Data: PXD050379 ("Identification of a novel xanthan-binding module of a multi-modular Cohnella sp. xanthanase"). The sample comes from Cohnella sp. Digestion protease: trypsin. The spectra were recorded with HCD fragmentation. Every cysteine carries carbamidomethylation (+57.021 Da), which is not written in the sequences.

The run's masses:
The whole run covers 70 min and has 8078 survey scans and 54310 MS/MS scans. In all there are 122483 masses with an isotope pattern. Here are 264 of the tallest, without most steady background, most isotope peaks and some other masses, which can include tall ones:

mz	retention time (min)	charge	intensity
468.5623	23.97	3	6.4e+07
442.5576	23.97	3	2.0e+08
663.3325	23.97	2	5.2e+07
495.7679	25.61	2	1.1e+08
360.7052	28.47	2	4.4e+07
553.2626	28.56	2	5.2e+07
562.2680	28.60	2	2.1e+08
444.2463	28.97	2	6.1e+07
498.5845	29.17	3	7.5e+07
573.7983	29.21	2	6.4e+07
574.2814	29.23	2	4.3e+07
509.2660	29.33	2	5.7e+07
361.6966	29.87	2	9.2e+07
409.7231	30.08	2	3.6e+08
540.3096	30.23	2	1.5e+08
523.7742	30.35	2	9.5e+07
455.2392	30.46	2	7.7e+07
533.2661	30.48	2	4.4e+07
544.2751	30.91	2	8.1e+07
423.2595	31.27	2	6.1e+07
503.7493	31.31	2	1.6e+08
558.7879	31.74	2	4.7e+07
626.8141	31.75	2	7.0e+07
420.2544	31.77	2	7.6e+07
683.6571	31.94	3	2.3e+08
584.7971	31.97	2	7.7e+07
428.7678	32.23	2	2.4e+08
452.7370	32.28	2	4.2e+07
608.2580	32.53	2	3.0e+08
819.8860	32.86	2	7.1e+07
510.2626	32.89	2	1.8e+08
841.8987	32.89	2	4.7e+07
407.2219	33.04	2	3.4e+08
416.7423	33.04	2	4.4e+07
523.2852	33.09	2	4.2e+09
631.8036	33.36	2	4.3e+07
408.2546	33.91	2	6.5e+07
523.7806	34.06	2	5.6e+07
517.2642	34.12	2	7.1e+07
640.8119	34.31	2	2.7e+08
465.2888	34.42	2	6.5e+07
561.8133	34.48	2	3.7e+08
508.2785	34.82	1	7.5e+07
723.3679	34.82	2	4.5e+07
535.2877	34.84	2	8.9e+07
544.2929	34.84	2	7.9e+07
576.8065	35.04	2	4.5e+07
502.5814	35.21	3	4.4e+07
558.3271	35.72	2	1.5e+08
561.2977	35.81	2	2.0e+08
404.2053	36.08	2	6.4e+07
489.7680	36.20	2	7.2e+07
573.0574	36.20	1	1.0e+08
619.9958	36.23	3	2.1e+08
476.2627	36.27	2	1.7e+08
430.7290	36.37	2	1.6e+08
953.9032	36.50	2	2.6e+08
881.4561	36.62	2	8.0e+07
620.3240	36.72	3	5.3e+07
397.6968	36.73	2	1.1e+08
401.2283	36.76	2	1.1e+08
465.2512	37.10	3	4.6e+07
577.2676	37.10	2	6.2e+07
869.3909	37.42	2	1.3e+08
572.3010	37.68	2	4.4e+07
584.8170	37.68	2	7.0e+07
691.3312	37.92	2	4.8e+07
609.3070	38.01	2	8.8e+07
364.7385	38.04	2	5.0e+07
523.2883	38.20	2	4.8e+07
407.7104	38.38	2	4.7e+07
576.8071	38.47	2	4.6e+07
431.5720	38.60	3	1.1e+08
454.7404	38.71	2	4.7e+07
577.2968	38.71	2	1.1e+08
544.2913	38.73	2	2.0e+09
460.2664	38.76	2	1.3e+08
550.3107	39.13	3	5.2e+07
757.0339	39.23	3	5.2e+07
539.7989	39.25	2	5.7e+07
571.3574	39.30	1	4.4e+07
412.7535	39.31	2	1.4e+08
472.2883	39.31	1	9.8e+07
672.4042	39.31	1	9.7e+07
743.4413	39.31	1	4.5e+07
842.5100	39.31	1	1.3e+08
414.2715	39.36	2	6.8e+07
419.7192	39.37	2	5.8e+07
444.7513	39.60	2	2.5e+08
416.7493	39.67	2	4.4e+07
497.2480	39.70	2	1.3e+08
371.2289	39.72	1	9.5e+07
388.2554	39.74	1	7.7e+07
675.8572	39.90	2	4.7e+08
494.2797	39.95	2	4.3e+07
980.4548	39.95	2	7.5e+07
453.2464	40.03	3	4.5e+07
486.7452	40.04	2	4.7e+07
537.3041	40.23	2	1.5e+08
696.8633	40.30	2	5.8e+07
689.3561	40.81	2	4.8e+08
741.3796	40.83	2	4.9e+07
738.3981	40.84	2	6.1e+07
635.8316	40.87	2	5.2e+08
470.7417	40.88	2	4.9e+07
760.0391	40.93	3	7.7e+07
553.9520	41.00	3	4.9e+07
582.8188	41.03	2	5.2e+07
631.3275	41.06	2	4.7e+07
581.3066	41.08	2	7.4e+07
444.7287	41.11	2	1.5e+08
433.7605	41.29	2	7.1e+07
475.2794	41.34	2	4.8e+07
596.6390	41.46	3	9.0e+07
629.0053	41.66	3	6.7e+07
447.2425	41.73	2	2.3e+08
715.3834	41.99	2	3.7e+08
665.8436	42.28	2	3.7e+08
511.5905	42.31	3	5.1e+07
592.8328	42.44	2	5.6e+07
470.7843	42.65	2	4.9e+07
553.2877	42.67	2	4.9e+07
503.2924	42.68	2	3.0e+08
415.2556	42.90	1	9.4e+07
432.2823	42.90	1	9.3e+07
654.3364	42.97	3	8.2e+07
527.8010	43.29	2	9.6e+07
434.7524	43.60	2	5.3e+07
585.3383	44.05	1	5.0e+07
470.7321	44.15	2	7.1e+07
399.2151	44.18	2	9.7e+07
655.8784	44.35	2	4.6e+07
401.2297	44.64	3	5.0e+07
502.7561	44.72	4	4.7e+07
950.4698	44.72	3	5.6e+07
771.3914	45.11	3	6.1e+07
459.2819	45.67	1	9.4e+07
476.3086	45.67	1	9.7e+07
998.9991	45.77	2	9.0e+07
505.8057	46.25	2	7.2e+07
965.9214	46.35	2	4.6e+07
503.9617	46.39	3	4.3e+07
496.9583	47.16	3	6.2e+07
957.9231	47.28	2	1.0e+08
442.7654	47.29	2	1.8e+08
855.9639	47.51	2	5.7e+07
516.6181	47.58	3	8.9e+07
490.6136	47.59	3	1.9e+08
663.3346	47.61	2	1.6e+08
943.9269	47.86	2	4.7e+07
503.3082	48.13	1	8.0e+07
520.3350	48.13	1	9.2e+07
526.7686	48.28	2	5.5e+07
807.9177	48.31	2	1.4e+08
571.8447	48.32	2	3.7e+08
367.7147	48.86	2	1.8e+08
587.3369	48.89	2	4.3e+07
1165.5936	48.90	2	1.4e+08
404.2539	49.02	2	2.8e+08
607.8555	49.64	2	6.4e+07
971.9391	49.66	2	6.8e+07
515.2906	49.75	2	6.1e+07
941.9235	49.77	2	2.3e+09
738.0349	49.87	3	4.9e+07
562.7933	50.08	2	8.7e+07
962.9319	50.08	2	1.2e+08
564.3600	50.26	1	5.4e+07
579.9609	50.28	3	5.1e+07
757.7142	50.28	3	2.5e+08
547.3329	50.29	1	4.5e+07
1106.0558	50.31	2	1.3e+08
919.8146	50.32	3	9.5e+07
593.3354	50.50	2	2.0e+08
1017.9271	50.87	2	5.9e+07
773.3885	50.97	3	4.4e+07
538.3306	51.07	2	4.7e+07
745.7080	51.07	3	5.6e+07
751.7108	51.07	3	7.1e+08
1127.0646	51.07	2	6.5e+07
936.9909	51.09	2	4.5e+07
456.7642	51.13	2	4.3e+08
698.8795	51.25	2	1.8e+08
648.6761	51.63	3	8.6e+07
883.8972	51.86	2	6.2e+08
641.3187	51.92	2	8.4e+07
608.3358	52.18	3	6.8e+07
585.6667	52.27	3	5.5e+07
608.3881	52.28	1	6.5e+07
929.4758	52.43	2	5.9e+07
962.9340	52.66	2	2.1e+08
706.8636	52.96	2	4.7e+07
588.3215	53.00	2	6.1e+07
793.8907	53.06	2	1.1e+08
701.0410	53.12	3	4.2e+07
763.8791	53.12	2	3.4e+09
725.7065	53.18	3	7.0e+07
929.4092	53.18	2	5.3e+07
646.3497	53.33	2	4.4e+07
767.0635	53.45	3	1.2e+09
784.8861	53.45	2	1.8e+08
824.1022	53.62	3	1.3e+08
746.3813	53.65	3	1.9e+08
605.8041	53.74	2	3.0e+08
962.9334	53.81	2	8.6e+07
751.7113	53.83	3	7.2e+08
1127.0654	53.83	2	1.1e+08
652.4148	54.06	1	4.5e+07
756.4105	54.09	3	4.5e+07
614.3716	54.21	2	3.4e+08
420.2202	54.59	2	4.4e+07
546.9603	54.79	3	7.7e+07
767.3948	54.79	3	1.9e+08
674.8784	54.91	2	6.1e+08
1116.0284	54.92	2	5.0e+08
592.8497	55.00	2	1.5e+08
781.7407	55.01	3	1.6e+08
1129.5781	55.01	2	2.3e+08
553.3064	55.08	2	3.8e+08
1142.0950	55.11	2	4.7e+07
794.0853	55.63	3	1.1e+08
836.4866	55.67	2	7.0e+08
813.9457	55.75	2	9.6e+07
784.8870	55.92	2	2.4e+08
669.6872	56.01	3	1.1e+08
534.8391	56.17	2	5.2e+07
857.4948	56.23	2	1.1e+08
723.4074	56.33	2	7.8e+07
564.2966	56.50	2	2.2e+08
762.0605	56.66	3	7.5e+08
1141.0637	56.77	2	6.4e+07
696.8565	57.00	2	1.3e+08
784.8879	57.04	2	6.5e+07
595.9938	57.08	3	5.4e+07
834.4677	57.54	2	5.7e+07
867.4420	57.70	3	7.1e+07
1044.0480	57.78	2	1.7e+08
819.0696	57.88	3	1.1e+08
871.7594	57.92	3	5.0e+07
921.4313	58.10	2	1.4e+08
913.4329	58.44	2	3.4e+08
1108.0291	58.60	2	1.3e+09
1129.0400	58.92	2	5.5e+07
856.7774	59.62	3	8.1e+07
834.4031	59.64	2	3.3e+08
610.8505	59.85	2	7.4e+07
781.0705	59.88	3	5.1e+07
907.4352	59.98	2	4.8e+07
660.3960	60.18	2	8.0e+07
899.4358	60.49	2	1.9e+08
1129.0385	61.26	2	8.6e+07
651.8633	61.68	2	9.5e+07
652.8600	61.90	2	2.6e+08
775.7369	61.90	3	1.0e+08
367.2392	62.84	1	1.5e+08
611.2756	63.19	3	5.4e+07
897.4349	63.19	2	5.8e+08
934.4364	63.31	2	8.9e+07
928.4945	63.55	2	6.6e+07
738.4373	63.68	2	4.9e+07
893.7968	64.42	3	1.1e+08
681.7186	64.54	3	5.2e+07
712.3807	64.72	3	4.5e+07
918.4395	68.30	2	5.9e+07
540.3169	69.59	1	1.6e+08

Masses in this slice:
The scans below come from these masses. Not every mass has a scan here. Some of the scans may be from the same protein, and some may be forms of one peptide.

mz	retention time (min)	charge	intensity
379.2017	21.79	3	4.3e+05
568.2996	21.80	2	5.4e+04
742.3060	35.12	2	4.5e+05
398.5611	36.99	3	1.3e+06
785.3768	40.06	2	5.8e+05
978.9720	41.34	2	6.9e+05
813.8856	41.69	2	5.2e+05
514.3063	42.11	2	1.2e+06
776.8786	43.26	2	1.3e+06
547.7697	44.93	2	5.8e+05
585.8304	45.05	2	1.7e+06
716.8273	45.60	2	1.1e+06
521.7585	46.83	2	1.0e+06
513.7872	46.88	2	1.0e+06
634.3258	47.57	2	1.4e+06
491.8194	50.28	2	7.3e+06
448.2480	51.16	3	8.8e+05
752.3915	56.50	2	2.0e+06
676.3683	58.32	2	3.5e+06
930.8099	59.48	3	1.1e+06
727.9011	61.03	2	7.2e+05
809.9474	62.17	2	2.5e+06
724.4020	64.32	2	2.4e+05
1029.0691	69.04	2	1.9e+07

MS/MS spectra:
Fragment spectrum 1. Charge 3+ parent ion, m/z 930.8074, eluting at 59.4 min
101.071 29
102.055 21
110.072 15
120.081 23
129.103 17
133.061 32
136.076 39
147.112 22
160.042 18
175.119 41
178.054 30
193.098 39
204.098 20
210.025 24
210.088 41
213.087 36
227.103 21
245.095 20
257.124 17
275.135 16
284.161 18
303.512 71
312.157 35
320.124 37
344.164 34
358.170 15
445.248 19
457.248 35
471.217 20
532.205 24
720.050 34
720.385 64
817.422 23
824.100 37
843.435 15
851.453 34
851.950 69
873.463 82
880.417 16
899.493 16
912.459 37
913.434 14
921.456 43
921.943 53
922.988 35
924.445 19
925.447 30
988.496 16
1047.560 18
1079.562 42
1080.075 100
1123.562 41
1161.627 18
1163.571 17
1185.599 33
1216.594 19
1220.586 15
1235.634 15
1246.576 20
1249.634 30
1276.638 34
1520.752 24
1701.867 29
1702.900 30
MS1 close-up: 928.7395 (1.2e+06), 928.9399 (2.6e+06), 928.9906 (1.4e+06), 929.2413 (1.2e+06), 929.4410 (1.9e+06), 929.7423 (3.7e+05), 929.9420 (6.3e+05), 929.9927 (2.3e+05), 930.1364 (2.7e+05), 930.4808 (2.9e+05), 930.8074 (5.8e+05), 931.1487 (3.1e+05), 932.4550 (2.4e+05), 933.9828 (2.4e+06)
Peak annotations: 101.07 a2, 110.07 imm(H), 175.12 y1, 257.12 b3, 358.17 b4, 873.46 y16++, 922.99 y17++, 1123.56 y20++, 1185.60 y11, 1701.87 b15
Sequences that fit:
* GAQTWCQIVPNVLHPDTNAAALAWR selected as M+1, probability 0.90
Protein: Uncharacterized protein (KB449_06030, A0ABT6TCF1, Cohnella hashimotonis)

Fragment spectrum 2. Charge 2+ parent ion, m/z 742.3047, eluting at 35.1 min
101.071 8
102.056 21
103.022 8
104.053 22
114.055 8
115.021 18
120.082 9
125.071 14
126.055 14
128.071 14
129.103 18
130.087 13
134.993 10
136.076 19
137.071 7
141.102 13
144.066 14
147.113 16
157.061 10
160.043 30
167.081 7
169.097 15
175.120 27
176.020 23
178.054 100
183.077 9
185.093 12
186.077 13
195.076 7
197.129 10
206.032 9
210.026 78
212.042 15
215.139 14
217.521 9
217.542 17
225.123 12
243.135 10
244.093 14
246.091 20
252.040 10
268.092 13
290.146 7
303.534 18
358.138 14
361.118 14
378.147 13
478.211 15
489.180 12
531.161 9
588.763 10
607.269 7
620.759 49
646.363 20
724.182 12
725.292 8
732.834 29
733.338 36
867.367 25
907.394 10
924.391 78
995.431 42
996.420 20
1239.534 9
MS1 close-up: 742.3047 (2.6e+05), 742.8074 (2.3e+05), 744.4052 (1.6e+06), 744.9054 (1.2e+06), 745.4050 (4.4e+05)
Peak annotations: 101.07 imm(Q), 102.06 imm(E), 104.05 imm(M), 136.08 imm(Y), 175.12 y1, 246.09 b2, 290.15 y2, 358.14 internal NDQ, 361.12 b3, 478.21 y4, 489.18 b4, 867.37 y7, 924.39 y8, 995.43 y9
Sequences that fit:
* MNDQAGPYEGMDR, probability 0.99
Protein: Valine--tRNA ligase (valS, A0ABT6TDE8, Cohnella hashimotonis)

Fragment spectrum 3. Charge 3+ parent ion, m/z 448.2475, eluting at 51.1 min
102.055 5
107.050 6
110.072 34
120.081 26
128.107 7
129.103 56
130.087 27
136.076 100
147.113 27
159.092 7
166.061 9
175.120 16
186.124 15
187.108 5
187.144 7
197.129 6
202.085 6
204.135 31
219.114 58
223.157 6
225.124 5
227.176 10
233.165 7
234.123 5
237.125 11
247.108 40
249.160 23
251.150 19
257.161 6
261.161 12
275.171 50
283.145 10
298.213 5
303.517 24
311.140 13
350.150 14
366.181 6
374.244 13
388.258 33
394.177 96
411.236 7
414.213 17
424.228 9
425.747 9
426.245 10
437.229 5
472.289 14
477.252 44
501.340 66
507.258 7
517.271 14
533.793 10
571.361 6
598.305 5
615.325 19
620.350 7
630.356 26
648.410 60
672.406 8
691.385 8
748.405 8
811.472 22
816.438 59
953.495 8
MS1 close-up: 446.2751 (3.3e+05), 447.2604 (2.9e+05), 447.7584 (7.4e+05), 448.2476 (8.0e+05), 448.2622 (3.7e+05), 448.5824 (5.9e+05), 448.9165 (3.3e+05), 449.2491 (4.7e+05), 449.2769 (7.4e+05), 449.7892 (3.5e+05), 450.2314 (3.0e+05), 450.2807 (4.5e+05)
Peak annotations: 102.06 imm(E), 110.07 imm(H), 136.08 imm(Y), 159.09 imm(W), 175.12 y1, 249.16 a2, 257.16 y2-NH3, 414.21 internal YLH, 437.23 internal LHW, 477.25 y7++, 517.27 y4, 533.79 y8++, 615.33 y9++, 630.36 y5, 816.44 y6, 953.50 y7
Sequences that fit:
* IYLHWIENVR, probability 0.99
Protein: Valine--tRNA ligase (valS, A0ABT6TDE8, Cohnella hashimotonis)

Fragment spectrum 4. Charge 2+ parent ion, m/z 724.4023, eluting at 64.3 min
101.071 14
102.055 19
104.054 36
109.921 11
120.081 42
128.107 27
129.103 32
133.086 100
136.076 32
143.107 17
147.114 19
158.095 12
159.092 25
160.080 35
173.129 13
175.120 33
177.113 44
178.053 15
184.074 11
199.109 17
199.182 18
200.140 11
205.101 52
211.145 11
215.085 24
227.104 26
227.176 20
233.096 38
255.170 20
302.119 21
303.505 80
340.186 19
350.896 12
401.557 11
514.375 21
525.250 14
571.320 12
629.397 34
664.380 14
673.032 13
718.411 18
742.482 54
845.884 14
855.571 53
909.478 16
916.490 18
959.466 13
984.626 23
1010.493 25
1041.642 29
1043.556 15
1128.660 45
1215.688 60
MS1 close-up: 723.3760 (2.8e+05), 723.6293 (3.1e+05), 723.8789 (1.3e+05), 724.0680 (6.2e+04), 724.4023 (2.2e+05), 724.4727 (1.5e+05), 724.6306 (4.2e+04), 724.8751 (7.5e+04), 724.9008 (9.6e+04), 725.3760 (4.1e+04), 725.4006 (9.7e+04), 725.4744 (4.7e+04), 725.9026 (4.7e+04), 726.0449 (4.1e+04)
Peak annotations: 102.06 imm(E), 104.05 imm(M), 158.10 y1-NH3, 175.12 y1, 205.10 a2, 215.09 b2-H2O, 233.10 b2, 302.12 b3-H2O, 514.38 y4, 629.40 y5, 742.48 y6, 855.57 y7, 984.63 y8, 1041.64 y9, 1128.66 y10, 1215.69 y11
Sequences that fit:
* MTSSGEIIDLILR, probability 0.99
Protein: Ribonucleoside-diphosphate reductase subunit beta (nrdF, A0ABT6TIY1, Cohnella hashimotonis)

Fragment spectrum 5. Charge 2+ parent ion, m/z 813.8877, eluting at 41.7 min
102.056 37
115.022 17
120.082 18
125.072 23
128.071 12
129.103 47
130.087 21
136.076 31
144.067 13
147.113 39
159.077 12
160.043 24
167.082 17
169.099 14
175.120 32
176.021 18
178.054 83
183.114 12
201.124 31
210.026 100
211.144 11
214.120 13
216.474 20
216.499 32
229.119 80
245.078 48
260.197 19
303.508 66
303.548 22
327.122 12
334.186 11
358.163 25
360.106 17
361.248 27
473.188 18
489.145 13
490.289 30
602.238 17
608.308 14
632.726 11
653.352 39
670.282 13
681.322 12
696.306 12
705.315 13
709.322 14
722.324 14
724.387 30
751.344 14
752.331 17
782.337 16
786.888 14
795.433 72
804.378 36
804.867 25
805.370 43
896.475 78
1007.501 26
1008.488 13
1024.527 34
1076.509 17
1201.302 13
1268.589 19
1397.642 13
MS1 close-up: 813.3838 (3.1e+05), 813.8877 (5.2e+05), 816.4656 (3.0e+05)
Peak annotations: 102.06 imm(E), 129.10 y1-H2O, 130.09 y1-NH3, 136.08 imm(Y), 147.11 y1, 201.12 a2, 229.12 b2, 245.08 internal DE, 260.20 y2, 358.16 b3, 360.11 internal DED, 361.25 y3, 473.19 b4, 489.15 internal DEDE, 490.29 y4, 602.24 b5, 653.35 y5, 724.39 y6, 795.43 y7, 804.38 precursor-H2O++, 804.87 precursor-NH3++, 805.37 precursor-NH3++ iso1, 896.48 y8, 1007.50 y9-NH3, 1024.53 y9, 1268.59 y11, 1397.64 y12
Sequences that fit:
* LDEDEQTAAYETLK selected as M+1, probability 0.99
Protein: Ribonucleoside-diphosphate reductase subunit beta (nrdF, A0ABT6TIY1, Cohnella hashimotonis)

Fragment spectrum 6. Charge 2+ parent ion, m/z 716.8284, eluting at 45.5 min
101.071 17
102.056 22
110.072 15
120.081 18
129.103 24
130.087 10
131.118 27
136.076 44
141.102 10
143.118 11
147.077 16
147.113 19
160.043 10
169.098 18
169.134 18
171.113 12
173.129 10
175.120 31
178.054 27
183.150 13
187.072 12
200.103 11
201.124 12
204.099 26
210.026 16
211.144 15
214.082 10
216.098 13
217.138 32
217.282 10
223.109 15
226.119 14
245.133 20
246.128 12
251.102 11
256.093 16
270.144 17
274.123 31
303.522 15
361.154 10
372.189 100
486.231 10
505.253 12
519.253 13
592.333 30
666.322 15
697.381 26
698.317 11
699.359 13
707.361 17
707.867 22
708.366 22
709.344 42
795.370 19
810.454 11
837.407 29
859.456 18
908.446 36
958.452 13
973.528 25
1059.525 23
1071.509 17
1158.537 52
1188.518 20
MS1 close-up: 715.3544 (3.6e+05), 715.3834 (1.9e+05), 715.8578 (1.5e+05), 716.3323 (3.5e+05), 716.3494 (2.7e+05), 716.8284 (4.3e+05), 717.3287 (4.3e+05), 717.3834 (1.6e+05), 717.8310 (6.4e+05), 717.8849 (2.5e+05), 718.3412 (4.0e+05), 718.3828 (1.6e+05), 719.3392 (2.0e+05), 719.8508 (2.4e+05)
Peak annotations: 101.07 imm(Q), 120.08 imm(F), 136.08 imm(Y), 175.12 y1, 246.13 a2, 274.12 b2, 361.15 b3, 505.25 y4, 709.34 y6, 837.41 y7, 908.45 y8, 1071.51 y9, 1158.54 y10
Sequences that fit:
* ICSYAQGFAQMR selected as M+1, probability 0.90
Protein: 6-phosphogluconate dehydrogenase, decarboxylating (gndA, A0ABT6TKZ3, Cohnella hashimotonis)

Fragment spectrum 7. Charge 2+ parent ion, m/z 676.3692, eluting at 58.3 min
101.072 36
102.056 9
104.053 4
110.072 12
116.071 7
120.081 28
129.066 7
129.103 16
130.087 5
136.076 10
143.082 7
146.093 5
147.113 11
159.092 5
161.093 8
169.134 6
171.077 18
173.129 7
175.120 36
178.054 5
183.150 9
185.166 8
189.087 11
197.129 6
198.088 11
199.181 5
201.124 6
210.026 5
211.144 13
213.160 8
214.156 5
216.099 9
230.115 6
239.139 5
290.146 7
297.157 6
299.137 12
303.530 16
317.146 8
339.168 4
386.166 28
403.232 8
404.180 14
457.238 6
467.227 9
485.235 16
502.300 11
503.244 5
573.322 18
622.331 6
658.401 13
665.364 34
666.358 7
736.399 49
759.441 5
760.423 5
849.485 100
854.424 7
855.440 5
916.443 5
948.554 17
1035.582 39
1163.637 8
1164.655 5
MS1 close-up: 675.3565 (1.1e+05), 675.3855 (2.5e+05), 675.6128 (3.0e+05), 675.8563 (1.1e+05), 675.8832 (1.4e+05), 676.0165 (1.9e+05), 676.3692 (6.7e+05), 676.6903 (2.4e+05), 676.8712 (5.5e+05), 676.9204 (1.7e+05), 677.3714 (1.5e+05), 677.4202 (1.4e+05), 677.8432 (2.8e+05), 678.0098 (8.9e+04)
Peak annotations: 101.07 imm(Q), 136.08 imm(Y), 161.09 a2, 171.08 b2-H2O, 175.12 y1, 185.17 internal VI-CO, 189.09 b2, 198.09 internal QS-H2O, 213.16 internal VI, 216.10 internal QS, 230.12 internal TQ, 290.15 y2, 299.14 b3-H2O, 317.15 b3, 386.17 b4-H2O, 403.23 y3, 404.18 b4, 485.24 b5-H2O, 502.30 y4, 503.24 b5, 573.32 y10-H2O++, 665.36 y5, 736.40 y6, 849.49 y7, 948.55 y8, 1035.58 y9, 1163.64 y10
Sequences that fit:
* STQSVIAYVLDR, probability 0.65
* STQSVLAYVLDR, probability 0.30
These differ only by I and L, which have the same mass.
Protein: Valine--tRNA ligase (valS, A0ABT6TDE8, Cohnella hashimotonis)

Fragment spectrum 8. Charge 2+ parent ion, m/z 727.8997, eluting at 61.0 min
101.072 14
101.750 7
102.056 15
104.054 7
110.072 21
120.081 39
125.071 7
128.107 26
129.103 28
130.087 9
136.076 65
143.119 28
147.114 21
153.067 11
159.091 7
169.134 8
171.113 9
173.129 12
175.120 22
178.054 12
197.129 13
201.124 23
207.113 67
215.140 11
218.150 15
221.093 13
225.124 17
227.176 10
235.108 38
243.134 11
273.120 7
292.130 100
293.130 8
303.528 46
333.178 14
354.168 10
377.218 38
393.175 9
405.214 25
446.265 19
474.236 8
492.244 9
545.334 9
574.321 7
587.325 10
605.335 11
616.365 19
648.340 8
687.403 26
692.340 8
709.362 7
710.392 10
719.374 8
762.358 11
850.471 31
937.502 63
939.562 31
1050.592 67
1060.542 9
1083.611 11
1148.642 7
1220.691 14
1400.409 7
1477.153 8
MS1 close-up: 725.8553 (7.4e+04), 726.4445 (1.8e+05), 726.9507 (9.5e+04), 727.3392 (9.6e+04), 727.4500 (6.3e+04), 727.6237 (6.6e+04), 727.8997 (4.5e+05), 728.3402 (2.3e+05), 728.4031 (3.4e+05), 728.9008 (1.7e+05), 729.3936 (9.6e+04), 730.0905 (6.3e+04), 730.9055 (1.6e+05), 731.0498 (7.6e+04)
Peak annotations: 120.08 imm(F), 129.10 y1-H2O, 130.09 y1-NH3, 136.08 imm(Y), 143.12 internal GI-CO, 147.11 y1, 171.11 internal GI, 201.12 y2-NH3, 207.11 a2, 218.15 y2, 227.18 internal IL, 235.11 b2, 292.13 b3, 333.18 y3, 377.22 a4, 393.18 internal SYAA, 405.21 b4, 446.27 y4, 545.33 y5, 587.33 b6-H2O, 605.34 b6, 616.37 y6, 687.40 y7, 850.47 y8, 937.50 y9, 1050.59 y10, 1220.69 y12
Sequences that fit:
* SFGILSYAAVIDAK, probability 0.99
Protein: Protein-arginine kinase (mcsB, A0ABT6T911, Cohnella hashimotonis)

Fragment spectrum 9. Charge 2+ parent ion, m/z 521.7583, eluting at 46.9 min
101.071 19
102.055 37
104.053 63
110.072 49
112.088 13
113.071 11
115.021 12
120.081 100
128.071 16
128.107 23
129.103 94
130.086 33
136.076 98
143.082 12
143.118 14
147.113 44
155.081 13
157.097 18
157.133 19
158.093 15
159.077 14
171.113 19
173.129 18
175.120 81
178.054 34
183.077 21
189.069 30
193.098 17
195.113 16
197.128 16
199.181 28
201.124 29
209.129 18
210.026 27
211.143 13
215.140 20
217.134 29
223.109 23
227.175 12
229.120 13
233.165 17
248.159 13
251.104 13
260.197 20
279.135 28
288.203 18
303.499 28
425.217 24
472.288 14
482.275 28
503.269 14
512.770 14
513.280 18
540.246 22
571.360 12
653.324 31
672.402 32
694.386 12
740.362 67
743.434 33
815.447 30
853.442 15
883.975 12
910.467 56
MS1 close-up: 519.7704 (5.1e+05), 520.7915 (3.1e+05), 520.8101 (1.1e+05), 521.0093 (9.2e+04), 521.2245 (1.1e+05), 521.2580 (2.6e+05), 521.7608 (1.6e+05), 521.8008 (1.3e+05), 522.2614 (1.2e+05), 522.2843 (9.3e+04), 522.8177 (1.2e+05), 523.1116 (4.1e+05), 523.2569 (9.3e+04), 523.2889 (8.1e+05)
Peak annotations: 104.05 imm(M), 112.09 imm(R-NH3), 136.08 imm(Y), 158.09 y1-NH3, 175.12 y1, 189.07 b2, 425.22 y3, 540.25 y4, 653.32 y5, 740.36 y6, 853.44 y7, 910.47 y8
Sequences that fit:
* MGLSLDYSR selected as M+1, probability 0.99
Protein: Valine--tRNA ligase (valS, A0ABT6TDE8, Cohnella hashimotonis)

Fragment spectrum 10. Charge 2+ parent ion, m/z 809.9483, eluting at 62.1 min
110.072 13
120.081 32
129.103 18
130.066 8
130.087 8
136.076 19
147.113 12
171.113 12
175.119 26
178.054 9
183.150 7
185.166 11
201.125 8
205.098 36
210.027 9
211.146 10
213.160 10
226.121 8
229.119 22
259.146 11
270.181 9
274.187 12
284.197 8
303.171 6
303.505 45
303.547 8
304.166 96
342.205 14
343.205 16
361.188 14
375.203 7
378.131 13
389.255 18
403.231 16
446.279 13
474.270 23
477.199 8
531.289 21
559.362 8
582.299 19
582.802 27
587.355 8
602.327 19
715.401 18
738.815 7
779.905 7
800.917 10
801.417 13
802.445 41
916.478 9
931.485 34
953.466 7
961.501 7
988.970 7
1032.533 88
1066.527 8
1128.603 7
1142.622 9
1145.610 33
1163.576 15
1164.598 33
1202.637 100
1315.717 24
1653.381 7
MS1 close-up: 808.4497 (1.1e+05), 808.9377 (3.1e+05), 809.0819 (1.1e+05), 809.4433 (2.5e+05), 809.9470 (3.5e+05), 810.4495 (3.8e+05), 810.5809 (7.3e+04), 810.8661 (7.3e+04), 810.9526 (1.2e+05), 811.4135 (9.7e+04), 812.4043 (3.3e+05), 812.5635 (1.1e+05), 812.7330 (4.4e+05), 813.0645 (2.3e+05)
Peak annotations: 120.08 imm(F), 171.11 internal IG, 175.12 y1, 185.17 internal VI-CO, 201.13 internal SL, 205.10 b2, 213.16 internal VI, 229.12 internal EV, 270.18 internal GVI, 274.19 y2, 284.20 internal IGL, 304.17 b3, 403.23 y3, 446.28 a5, 474.27 b5, 531.29 y4, 559.36 a6, 587.36 b6, 602.33 y5, 715.40 y6, 802.45 y7, 931.49 y8, 1032.53 y9, 1145.61 y10, 1202.64 y11, 1315.72 y12
Sequences that fit:
* FGVIGLTESLAQEVR, probability 0.99
Protein: 3-ketoacyl-ACP reductase (KB449_29250, A0ABT6TQE2, Cohnella hashimotonis)

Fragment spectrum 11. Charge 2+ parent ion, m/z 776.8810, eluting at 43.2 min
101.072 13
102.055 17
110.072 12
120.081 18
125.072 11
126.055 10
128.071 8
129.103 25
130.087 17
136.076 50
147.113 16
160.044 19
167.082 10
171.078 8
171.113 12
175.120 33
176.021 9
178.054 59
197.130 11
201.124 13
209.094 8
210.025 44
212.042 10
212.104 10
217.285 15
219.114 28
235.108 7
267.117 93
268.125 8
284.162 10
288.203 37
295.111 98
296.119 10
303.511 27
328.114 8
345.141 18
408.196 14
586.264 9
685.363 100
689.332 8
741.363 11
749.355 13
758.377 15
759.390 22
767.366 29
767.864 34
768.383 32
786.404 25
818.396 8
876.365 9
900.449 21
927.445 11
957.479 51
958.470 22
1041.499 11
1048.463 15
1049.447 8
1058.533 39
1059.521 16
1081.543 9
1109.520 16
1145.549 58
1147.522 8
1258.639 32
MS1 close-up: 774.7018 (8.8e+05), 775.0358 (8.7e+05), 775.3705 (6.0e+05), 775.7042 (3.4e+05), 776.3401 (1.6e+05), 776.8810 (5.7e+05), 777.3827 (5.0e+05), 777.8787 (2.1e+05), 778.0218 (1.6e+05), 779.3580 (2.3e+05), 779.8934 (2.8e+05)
Peak annotations: 101.07 imm(Q), 136.08 imm(Y), 175.12 y1, 201.12 internal LS, 267.12 a2, 288.20 y2, 295.11 b2, 408.20 b3, 685.36 y6, 767.86 precursor-H2O++, 786.40 y7, 900.45 y8, 957.48 y9, 1041.50 y10-NH3, 1058.53 y10, 1145.55 y11, 1258.64 y12
Sequences that fit:
* YMLSTGNTPGQDLR, probability 0.99
Protein: Valine--tRNA ligase (valS, A0ABT6TDE8, Cohnella hashimotonis)

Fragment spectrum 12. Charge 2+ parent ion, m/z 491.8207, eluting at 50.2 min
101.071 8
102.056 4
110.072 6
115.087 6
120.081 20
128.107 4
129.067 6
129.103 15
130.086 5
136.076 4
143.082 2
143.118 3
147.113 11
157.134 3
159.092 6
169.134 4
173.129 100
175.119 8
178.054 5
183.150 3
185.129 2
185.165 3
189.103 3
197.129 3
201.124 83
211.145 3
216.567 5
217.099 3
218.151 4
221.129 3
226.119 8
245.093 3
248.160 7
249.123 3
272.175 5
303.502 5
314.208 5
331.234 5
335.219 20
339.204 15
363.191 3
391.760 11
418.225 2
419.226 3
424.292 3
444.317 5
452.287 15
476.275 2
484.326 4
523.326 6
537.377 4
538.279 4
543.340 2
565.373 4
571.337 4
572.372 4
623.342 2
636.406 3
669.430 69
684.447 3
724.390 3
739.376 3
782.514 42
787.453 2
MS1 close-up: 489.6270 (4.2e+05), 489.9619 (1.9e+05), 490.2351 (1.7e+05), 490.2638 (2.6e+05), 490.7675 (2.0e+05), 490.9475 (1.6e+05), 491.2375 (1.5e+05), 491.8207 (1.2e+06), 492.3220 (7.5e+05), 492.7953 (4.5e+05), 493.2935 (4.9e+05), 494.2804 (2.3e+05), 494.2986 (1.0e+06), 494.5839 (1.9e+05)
Peak annotations: 101.07 imm(Q), 129.10 y1-H2O, 130.09 y1-NH3, 147.11 y1, 157.13 internal IA-CO, 173.13 a2, 183.15 internal LP-CO, 185.13 internal IA, 201.12 b2, 211.15 internal LP, 218.15 y2, 226.12 internal PQ, 314.21 b3, 331.23 y3, 335.22 y6++, 339.20 internal LPQ, 391.76 y7++, 444.32 y4, 452.29 internal LPQL, 523.33 internal PQLIA, 572.37 y5, 669.43 y6, 782.51 y7
Sequences that fit:
* TVLPQLIAK, probability 0.99
Protein: 3-ketoacyl-ACP reductase (KB449_29250, A0ABT6TQE2, Cohnella hashimotonis)

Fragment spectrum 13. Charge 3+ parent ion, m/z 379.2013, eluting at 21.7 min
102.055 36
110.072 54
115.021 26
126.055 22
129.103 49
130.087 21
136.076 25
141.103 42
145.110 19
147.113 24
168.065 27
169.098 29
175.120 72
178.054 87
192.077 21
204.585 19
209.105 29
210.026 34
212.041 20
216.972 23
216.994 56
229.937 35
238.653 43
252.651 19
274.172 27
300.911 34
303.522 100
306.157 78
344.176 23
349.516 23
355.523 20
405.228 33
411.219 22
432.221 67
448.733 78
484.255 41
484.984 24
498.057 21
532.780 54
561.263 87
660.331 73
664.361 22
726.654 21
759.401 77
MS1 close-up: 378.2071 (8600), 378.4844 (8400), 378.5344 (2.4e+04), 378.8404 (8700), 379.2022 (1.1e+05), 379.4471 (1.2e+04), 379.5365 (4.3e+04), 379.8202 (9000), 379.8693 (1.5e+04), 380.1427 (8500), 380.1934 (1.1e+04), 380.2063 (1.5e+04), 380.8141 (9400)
Peak annotations: 102.06 imm(E), 110.07 imm(H), 141.10 a2, 169.10 b2, 175.12 y1, 306.16 internal PAH, 355.52 y9+++, 405.23 internal PAHV, 432.22 y3, 448.73 y7++, 484.26 y8++, 532.78 y9++, 561.26 y4, 660.33 y5, 759.40 y6
Sequences that fit:
* APAHVVEQER, probability 0.99
Protein: Valine--tRNA ligase (valS, A0ABT6TDE8, Cohnella hashimotonis)

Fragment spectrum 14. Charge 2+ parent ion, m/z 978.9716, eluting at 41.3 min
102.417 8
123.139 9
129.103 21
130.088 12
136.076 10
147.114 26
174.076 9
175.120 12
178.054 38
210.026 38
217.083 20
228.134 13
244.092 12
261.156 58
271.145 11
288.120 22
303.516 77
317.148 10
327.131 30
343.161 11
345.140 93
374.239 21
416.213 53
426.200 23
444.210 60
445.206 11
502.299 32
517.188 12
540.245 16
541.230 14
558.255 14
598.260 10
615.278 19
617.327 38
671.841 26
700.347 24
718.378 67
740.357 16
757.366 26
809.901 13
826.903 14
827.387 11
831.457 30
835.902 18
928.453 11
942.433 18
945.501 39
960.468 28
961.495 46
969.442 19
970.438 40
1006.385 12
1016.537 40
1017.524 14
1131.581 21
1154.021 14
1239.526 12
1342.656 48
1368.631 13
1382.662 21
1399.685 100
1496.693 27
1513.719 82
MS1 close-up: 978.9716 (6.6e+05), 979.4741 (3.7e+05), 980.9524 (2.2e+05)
Peak annotations: 129.10 y1-H2O, 130.09 y1-NH3, 147.11 y1, 217.08 b2, 228.13 internal NL, 244.09 internal DQ, 261.16 y2, 288.12 b3, 317.15 a4, 327.13 b4-H2O, 343.16 internal DAGV, 345.14 b4, 374.24 y3, 416.21 a5, 426.20 b5-H2O, 444.21 b5, 502.30 y4, 540.25 b6-H2O, 541.23 b6-NH3, 558.26 b6, 615.28 b7, 617.33 y5, 671.84 y12++, 700.35 y13++, 718.38 y6, 757.37 y14++, 826.90 y16-NH3++, 831.46 y7, 928.45 y18++, 945.50 y8, 970.44 precursor-NH3++, 1016.54 y9, 1131.58 y10, 1342.66 y12, 1382.66 y13-NH3, 1399.69 y13, 1496.69 y14-NH3, 1513.72 y14
Sequences that fit:
* TDAGVNGPNDANLTDQLNK, probability 0.99
Protein: Uncharacterized protein (KB449_06030, A0ABT6TCF1, Cohnella hashimotonis)

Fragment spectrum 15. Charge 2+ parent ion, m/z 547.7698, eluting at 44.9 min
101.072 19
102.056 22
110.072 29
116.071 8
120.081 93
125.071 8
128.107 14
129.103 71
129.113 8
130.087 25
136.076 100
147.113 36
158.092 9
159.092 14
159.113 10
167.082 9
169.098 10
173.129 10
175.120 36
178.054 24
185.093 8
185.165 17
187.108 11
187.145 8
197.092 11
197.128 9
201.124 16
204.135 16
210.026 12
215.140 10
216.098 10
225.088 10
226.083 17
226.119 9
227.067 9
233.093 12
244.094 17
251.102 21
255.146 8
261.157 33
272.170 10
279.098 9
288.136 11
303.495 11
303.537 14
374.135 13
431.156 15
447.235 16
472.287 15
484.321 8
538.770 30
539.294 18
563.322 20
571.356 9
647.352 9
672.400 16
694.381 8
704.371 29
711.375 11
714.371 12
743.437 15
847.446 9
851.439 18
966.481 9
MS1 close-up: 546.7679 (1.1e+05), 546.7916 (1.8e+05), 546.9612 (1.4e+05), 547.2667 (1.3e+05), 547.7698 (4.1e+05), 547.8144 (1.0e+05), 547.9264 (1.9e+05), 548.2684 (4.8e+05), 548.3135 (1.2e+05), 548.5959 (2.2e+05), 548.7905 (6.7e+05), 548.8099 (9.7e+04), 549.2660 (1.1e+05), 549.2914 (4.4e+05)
Peak annotations: 101.07 a1, 120.08 imm(F), 129.10 y1-H2O, 130.09 y1-NH3, 147.11 y1, 159.09 imm(W), 216.10 a2, 226.08 b2-H2O, 227.07 b2-NH3, 244.09 b2, 261.16 y2, 374.14 b3-NH3, 431.16 b4-NH3, 447.24 y3, 538.77 precursor-H2O++, 647.35 y5, 704.37 y6, 851.44 y7, 966.48 y8
Sequences that fit:
* QDFGVTWNK, probability 0.99
Protein: Uncharacterized protein (KB449_06030, A0ABT6TCF1, Cohnella hashimotonis)

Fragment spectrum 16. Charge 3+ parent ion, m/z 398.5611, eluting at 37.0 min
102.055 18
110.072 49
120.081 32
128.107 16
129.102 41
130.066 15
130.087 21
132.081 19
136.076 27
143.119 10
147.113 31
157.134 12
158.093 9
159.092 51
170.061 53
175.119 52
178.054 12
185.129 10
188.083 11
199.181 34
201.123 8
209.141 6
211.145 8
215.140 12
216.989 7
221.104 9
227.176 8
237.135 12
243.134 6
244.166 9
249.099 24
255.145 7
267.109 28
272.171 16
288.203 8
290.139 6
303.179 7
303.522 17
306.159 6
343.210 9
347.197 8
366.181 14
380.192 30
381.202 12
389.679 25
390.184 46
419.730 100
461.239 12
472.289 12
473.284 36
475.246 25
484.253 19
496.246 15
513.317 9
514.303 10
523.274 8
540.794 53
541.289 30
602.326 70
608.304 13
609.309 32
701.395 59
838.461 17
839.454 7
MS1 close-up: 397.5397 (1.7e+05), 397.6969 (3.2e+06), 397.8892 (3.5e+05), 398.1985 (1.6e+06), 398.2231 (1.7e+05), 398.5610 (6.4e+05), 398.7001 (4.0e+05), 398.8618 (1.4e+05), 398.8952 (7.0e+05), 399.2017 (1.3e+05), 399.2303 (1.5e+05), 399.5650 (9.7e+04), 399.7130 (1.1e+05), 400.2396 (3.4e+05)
Peak annotations: 102.06 imm(E), 110.07 imm(H), 158.09 y1-NH3, 175.12 y1, 199.18 a2, 227.18 b2, 303.18 y2, 366.18 internal EHV, 380.19 internal LEH, 419.73 y7++, 473.28 y4, 475.25 y8-H2O++, 484.25 y8++, 540.79 y9++, 602.33 y5, 701.40 y6, 838.46 y7
Sequences that fit:
* ILEHVEGLQR, probability 0.99
Protein: Ribonucleoside-diphosphate reductase subunit beta (nrdF, A0ABT6TIY1, Cohnella hashimotonis)

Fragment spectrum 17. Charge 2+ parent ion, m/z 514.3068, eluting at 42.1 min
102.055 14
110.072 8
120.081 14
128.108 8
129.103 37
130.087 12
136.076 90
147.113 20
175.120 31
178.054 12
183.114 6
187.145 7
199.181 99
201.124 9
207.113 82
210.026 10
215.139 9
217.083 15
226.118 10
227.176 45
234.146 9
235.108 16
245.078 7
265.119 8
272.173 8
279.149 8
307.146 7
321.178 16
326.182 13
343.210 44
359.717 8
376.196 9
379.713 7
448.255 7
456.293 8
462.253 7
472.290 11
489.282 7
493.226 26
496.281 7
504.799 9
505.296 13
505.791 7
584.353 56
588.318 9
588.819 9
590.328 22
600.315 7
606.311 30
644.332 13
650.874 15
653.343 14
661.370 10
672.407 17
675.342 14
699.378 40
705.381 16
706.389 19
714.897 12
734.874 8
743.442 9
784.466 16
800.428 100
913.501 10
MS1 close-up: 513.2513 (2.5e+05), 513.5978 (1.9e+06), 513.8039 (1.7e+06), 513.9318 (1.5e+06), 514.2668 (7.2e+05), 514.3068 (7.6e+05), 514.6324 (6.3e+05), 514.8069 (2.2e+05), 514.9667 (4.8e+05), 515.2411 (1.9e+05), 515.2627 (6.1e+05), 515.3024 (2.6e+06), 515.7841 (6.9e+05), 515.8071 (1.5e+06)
Peak annotations: 175.12 y1, 199.18 a2, 227.18 b2, 326.18 y3-NH3, 343.21 y3, 448.26 y9-H2O++, 456.29 y4, 496.28 b5-H2O, 504.80 precursor-H2O++, 505.30 precursor-H2O++ iso1, 584.35 y6, 699.38 y7, 800.43 y8
Sequences that fit:
* LLTDAGIPAR selected as M+1, probability 0.99
Protein: Transglutaminase domain-containing protein (KB449_03985, A0ABT6TB90, Cohnella hashimotonis)

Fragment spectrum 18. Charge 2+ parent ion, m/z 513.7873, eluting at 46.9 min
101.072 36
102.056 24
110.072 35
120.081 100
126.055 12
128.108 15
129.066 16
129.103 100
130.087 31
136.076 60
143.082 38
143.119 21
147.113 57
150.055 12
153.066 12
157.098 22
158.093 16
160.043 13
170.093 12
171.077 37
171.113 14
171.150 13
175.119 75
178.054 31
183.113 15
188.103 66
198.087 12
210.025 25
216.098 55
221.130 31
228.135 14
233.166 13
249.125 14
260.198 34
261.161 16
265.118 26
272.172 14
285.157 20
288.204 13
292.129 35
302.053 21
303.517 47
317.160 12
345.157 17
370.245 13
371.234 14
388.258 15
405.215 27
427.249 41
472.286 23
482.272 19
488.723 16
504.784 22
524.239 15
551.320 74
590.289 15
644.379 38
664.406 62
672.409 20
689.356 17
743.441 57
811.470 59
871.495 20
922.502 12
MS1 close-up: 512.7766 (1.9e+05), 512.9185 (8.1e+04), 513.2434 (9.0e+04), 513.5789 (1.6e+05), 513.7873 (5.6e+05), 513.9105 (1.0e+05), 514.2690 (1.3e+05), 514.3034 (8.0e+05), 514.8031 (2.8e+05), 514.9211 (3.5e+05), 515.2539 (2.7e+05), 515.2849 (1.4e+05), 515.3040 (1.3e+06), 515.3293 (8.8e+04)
Peak annotations: 101.07 imm(Q), 120.08 imm(F), 129.10 y1-H2O, 130.09 y1-NH3, 136.08 imm(Y), 147.11 y1, 188.10 a2, 198.09 b2-H2O, 216.10 b2, 260.20 y2, 345.16 b3-H2O, 370.25 y3-H2O, 371.23 y3-NH3, 388.26 y3, 405.22 internal IYQ, 504.78 precursor-H2O++, 551.32 y4, 664.41 y5, 811.47 y6
Sequences that fit:
* NTFIYQIK, probability 0.99
Protein: Uncharacterized protein (KB449_06030, A0ABT6TCF1, Cohnella hashimotonis)

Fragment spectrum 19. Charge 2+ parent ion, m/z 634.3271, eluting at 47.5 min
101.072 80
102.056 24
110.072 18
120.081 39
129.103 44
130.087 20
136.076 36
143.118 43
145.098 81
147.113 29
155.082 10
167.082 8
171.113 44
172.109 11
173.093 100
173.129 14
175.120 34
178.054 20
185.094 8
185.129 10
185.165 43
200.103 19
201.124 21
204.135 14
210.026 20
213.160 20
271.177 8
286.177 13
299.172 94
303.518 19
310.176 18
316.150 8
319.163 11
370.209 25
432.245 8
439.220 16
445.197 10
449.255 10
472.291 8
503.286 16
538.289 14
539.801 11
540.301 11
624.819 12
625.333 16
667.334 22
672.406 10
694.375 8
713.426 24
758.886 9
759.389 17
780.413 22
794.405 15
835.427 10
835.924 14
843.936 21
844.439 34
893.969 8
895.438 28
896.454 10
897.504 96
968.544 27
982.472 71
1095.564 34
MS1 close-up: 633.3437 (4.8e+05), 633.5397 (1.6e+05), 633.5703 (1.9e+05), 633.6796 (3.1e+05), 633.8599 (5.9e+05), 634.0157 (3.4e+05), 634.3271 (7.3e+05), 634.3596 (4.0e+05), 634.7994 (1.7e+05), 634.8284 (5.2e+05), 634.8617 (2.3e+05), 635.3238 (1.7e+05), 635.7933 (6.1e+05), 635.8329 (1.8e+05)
Peak annotations: 102.06 imm(E), 129.10 y1-H2O, 130.09 y1-NH3, 136.08 imm(Y), 145.10 a2, 147.11 y1, 155.08 b2-H2O, 173.09 b2, 286.18 b3, 310.18 y2, 316.15 internal LSD, 439.22 y3, 445.20 internal SDIE, 538.29 y4, 667.33 y5, 780.41 y6, 895.44 y7, 982.47 y8, 1095.56 y9
Sequences that fit:
* TALSDIEVEYK, probability 0.99
Protein: Valine--tRNA ligase (valS, A0ABT6TDE8, Cohnella hashimotonis)

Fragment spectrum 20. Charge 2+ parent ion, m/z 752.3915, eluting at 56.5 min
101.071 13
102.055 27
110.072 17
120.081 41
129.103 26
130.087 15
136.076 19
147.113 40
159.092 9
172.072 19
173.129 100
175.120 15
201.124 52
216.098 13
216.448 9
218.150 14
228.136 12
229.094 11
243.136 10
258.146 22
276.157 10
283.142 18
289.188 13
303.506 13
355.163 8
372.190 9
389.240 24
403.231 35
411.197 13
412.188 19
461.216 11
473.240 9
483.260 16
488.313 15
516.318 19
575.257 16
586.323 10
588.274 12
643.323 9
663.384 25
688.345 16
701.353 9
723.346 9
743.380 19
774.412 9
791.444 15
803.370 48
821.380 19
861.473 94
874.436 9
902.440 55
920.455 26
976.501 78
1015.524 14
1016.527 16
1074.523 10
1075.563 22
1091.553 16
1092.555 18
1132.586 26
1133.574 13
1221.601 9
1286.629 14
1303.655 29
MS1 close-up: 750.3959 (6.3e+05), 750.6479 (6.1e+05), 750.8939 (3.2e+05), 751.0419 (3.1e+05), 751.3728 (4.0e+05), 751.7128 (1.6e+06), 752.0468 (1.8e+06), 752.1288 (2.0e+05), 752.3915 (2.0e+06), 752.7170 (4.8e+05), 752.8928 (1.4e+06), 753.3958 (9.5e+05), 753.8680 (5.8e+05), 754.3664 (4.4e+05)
Peak annotations: 102.06 imm(E), 120.08 imm(F), 129.10 y1-H2O, 130.09 y1-NH3, 147.11 y1, 172.07 internal GN, 173.13 a2, 201.12 b2, 229.09 internal GNG, 243.14 internal IE, 258.15 b3, 276.16 y2, 355.16 b4-NH3, 372.19 b4, 389.24 y3, 411.20 b5-H2O, 412.19 b5-NH3, 473.24 internal PFEV, 488.31 y4, 586.32 internal PFEVI, 643.32 y12-H2O++, 743.38 precursor-H2O++, 861.47 y7, 976.50 y8, 1075.56 y9, 1132.59 y10, 1286.63 y12-NH3, 1303.66 y12
Sequences that fit:
* SLGNGVDPFEVIEK, probability 0.99
Protein: Valine--tRNA ligase (valS, A0ABT6TDE8, Cohnella hashimotonis)

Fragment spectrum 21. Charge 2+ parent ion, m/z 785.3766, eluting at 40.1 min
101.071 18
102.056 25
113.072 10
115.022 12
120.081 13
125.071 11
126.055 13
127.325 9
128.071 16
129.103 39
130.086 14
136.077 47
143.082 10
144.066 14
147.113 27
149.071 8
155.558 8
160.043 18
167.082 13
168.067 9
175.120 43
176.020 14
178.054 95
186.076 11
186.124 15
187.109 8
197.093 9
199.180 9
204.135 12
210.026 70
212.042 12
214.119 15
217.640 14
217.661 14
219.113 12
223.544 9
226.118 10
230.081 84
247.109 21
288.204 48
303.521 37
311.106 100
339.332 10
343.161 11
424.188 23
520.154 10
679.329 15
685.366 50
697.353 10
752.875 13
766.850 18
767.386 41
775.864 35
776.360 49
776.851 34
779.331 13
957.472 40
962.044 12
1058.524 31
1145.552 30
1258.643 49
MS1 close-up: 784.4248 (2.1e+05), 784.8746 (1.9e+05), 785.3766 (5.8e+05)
Peak annotations: 101.07 imm(Q), 136.08 imm(Y), 175.12 y1, 247.11 b2-CH4SO, 288.20 y2, 311.11 b2, 424.19 b3, 685.37 y6, 752.88 precursor-CH4SO++, 775.86 precursor-H2O++, 776.36 precursor-NH3++, 957.47 y9, 1058.52 y10, 1145.55 y11, 1258.64 y12
Sequences that fit:
* YM[+15.9949]LSTGNTPGQDLR selected as M+1, probability 0.99
Protein: Valine--tRNA ligase (valS, A0ABT6TDE8, Cohnella hashimotonis)

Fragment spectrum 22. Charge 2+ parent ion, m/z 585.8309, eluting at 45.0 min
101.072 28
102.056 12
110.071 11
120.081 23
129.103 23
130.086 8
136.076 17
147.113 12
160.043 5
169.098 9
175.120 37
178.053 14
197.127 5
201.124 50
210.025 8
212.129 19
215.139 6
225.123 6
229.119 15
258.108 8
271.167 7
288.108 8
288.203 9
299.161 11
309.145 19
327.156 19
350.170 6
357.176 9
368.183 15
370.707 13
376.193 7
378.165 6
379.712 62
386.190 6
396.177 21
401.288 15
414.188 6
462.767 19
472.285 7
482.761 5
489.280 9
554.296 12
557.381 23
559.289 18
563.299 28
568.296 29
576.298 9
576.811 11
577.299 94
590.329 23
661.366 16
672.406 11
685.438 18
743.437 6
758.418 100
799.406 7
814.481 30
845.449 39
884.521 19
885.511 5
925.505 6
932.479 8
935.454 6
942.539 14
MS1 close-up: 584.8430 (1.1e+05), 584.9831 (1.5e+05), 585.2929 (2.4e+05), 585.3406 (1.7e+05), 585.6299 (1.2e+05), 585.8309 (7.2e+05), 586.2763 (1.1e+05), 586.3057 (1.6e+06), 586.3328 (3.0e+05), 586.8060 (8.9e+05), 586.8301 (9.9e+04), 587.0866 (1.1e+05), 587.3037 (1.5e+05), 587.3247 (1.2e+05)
Peak annotations: 101.07 imm(Q), 102.06 imm(E), 175.12 y1, 201.12 a2, 229.12 b2, 288.20 y2, 357.18 b3, 401.29 y3, 462.77 y8-H2O++, 557.38 y5, 685.44 y6, 814.48 y7, 925.51 y8-NH3, 942.54 y8
Sequences that fit:
* DLQEQGVLIR, probability 0.99
Protein: Valine--tRNA ligase (valS, A0ABT6TDE8, Cohnella hashimotonis)

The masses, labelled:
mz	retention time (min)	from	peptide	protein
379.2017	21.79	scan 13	APAHVVEQER	valS
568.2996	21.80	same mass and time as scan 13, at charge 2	APAHVVEQER	valS
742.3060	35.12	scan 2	MNDQAGPYEGMDR	valS
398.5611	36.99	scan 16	ILEHVEGLQR	nrdF
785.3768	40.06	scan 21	YM[+15.9949]LSTGNTPGQDLR selected as M+1	valS
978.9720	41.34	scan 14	TDAGVNGPNDANLTDQLNK	Uncharacterized protein (A0ABT6TCF1)
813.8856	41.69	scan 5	LDEDEQTAAYETLK selected as M+1	nrdF
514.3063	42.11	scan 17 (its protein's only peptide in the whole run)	LLTDAGIPAR selected as M+1	Transglutaminase domain-containing protein (A0ABT6TB90) (rests on one peptide)
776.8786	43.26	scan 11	YMLSTGNTPGQDLR	valS
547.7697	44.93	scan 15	QDFGVTWNK	Uncharacterized protein (A0ABT6TCF1)
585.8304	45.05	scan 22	DLQEQGVLIR	valS
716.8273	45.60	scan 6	ICSYAQGFAQMR selected as M+1	gndA
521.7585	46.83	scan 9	MGLSLDYSR selected as M+1	valS
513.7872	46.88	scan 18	NTFIYQIK	Uncharacterized protein (A0ABT6TCF1)
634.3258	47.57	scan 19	TALSDIEVEYK	valS
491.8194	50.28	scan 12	TVLPQLIAK	3-ketoacyl-ACP reductase (A0ABT6TQE2)
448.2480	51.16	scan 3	IYLHWIENVR	valS
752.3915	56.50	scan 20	SLGNGVDPFEVIEK	valS
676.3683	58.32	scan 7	STQSVIAYVLDR (I or L uncertain)	valS
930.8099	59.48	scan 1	GAQTWCQIVPNVLHPDTNAAALAWR selected as M+1	Uncharacterized protein (A0ABT6TCF1)
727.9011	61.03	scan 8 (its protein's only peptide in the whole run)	SFGILSYAAVIDAK	mcsB (rests on one peptide)
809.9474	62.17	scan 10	FGVIGLTESLAQEVR	3-ketoacyl-ACP reductase (A0ABT6TQE2)
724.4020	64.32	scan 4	MTSSGEIIDLILR	nrdF
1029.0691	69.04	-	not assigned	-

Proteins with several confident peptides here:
- Scans 1, 14, 15 and 18: 4 peptides of Uncharacterized protein (KB449_06030, A0ABT6TCF1, Cohnella hashimotonis). These scans cover residues 102-120, 259-267, 322-329 and 656-680 of its 769 residues.
- Scans 2, 3, 7, 9, 11, 13, 19, 20, 21 and 22: 9 peptides of Valine--tRNA ligase (valS, A0ABT6TDE8, Cohnella hashimotonis). These scans cover residues 142-150, 191-201, 311-323, 333-342, 399-408, 531-544, 552-565, 670-681 and 852-861 of its 883 residues.
- Scans 4, 5 and 16: 3 peptides of Ribonucleoside-diphosphate reductase subunit beta (nrdF, A0ABT6TIY1, Cohnella hashimotonis). These scans cover residues 76-85, 180-192 and 212-225 of its 319 residues.
- Scans 10 and 12: 2 peptides of 3-ketoacyl-ACP reductase (KB449_29250, A0ABT6TQE2, Cohnella hashimotonis). These scans cover residues 125-133 and 161-175 of its 241 residues.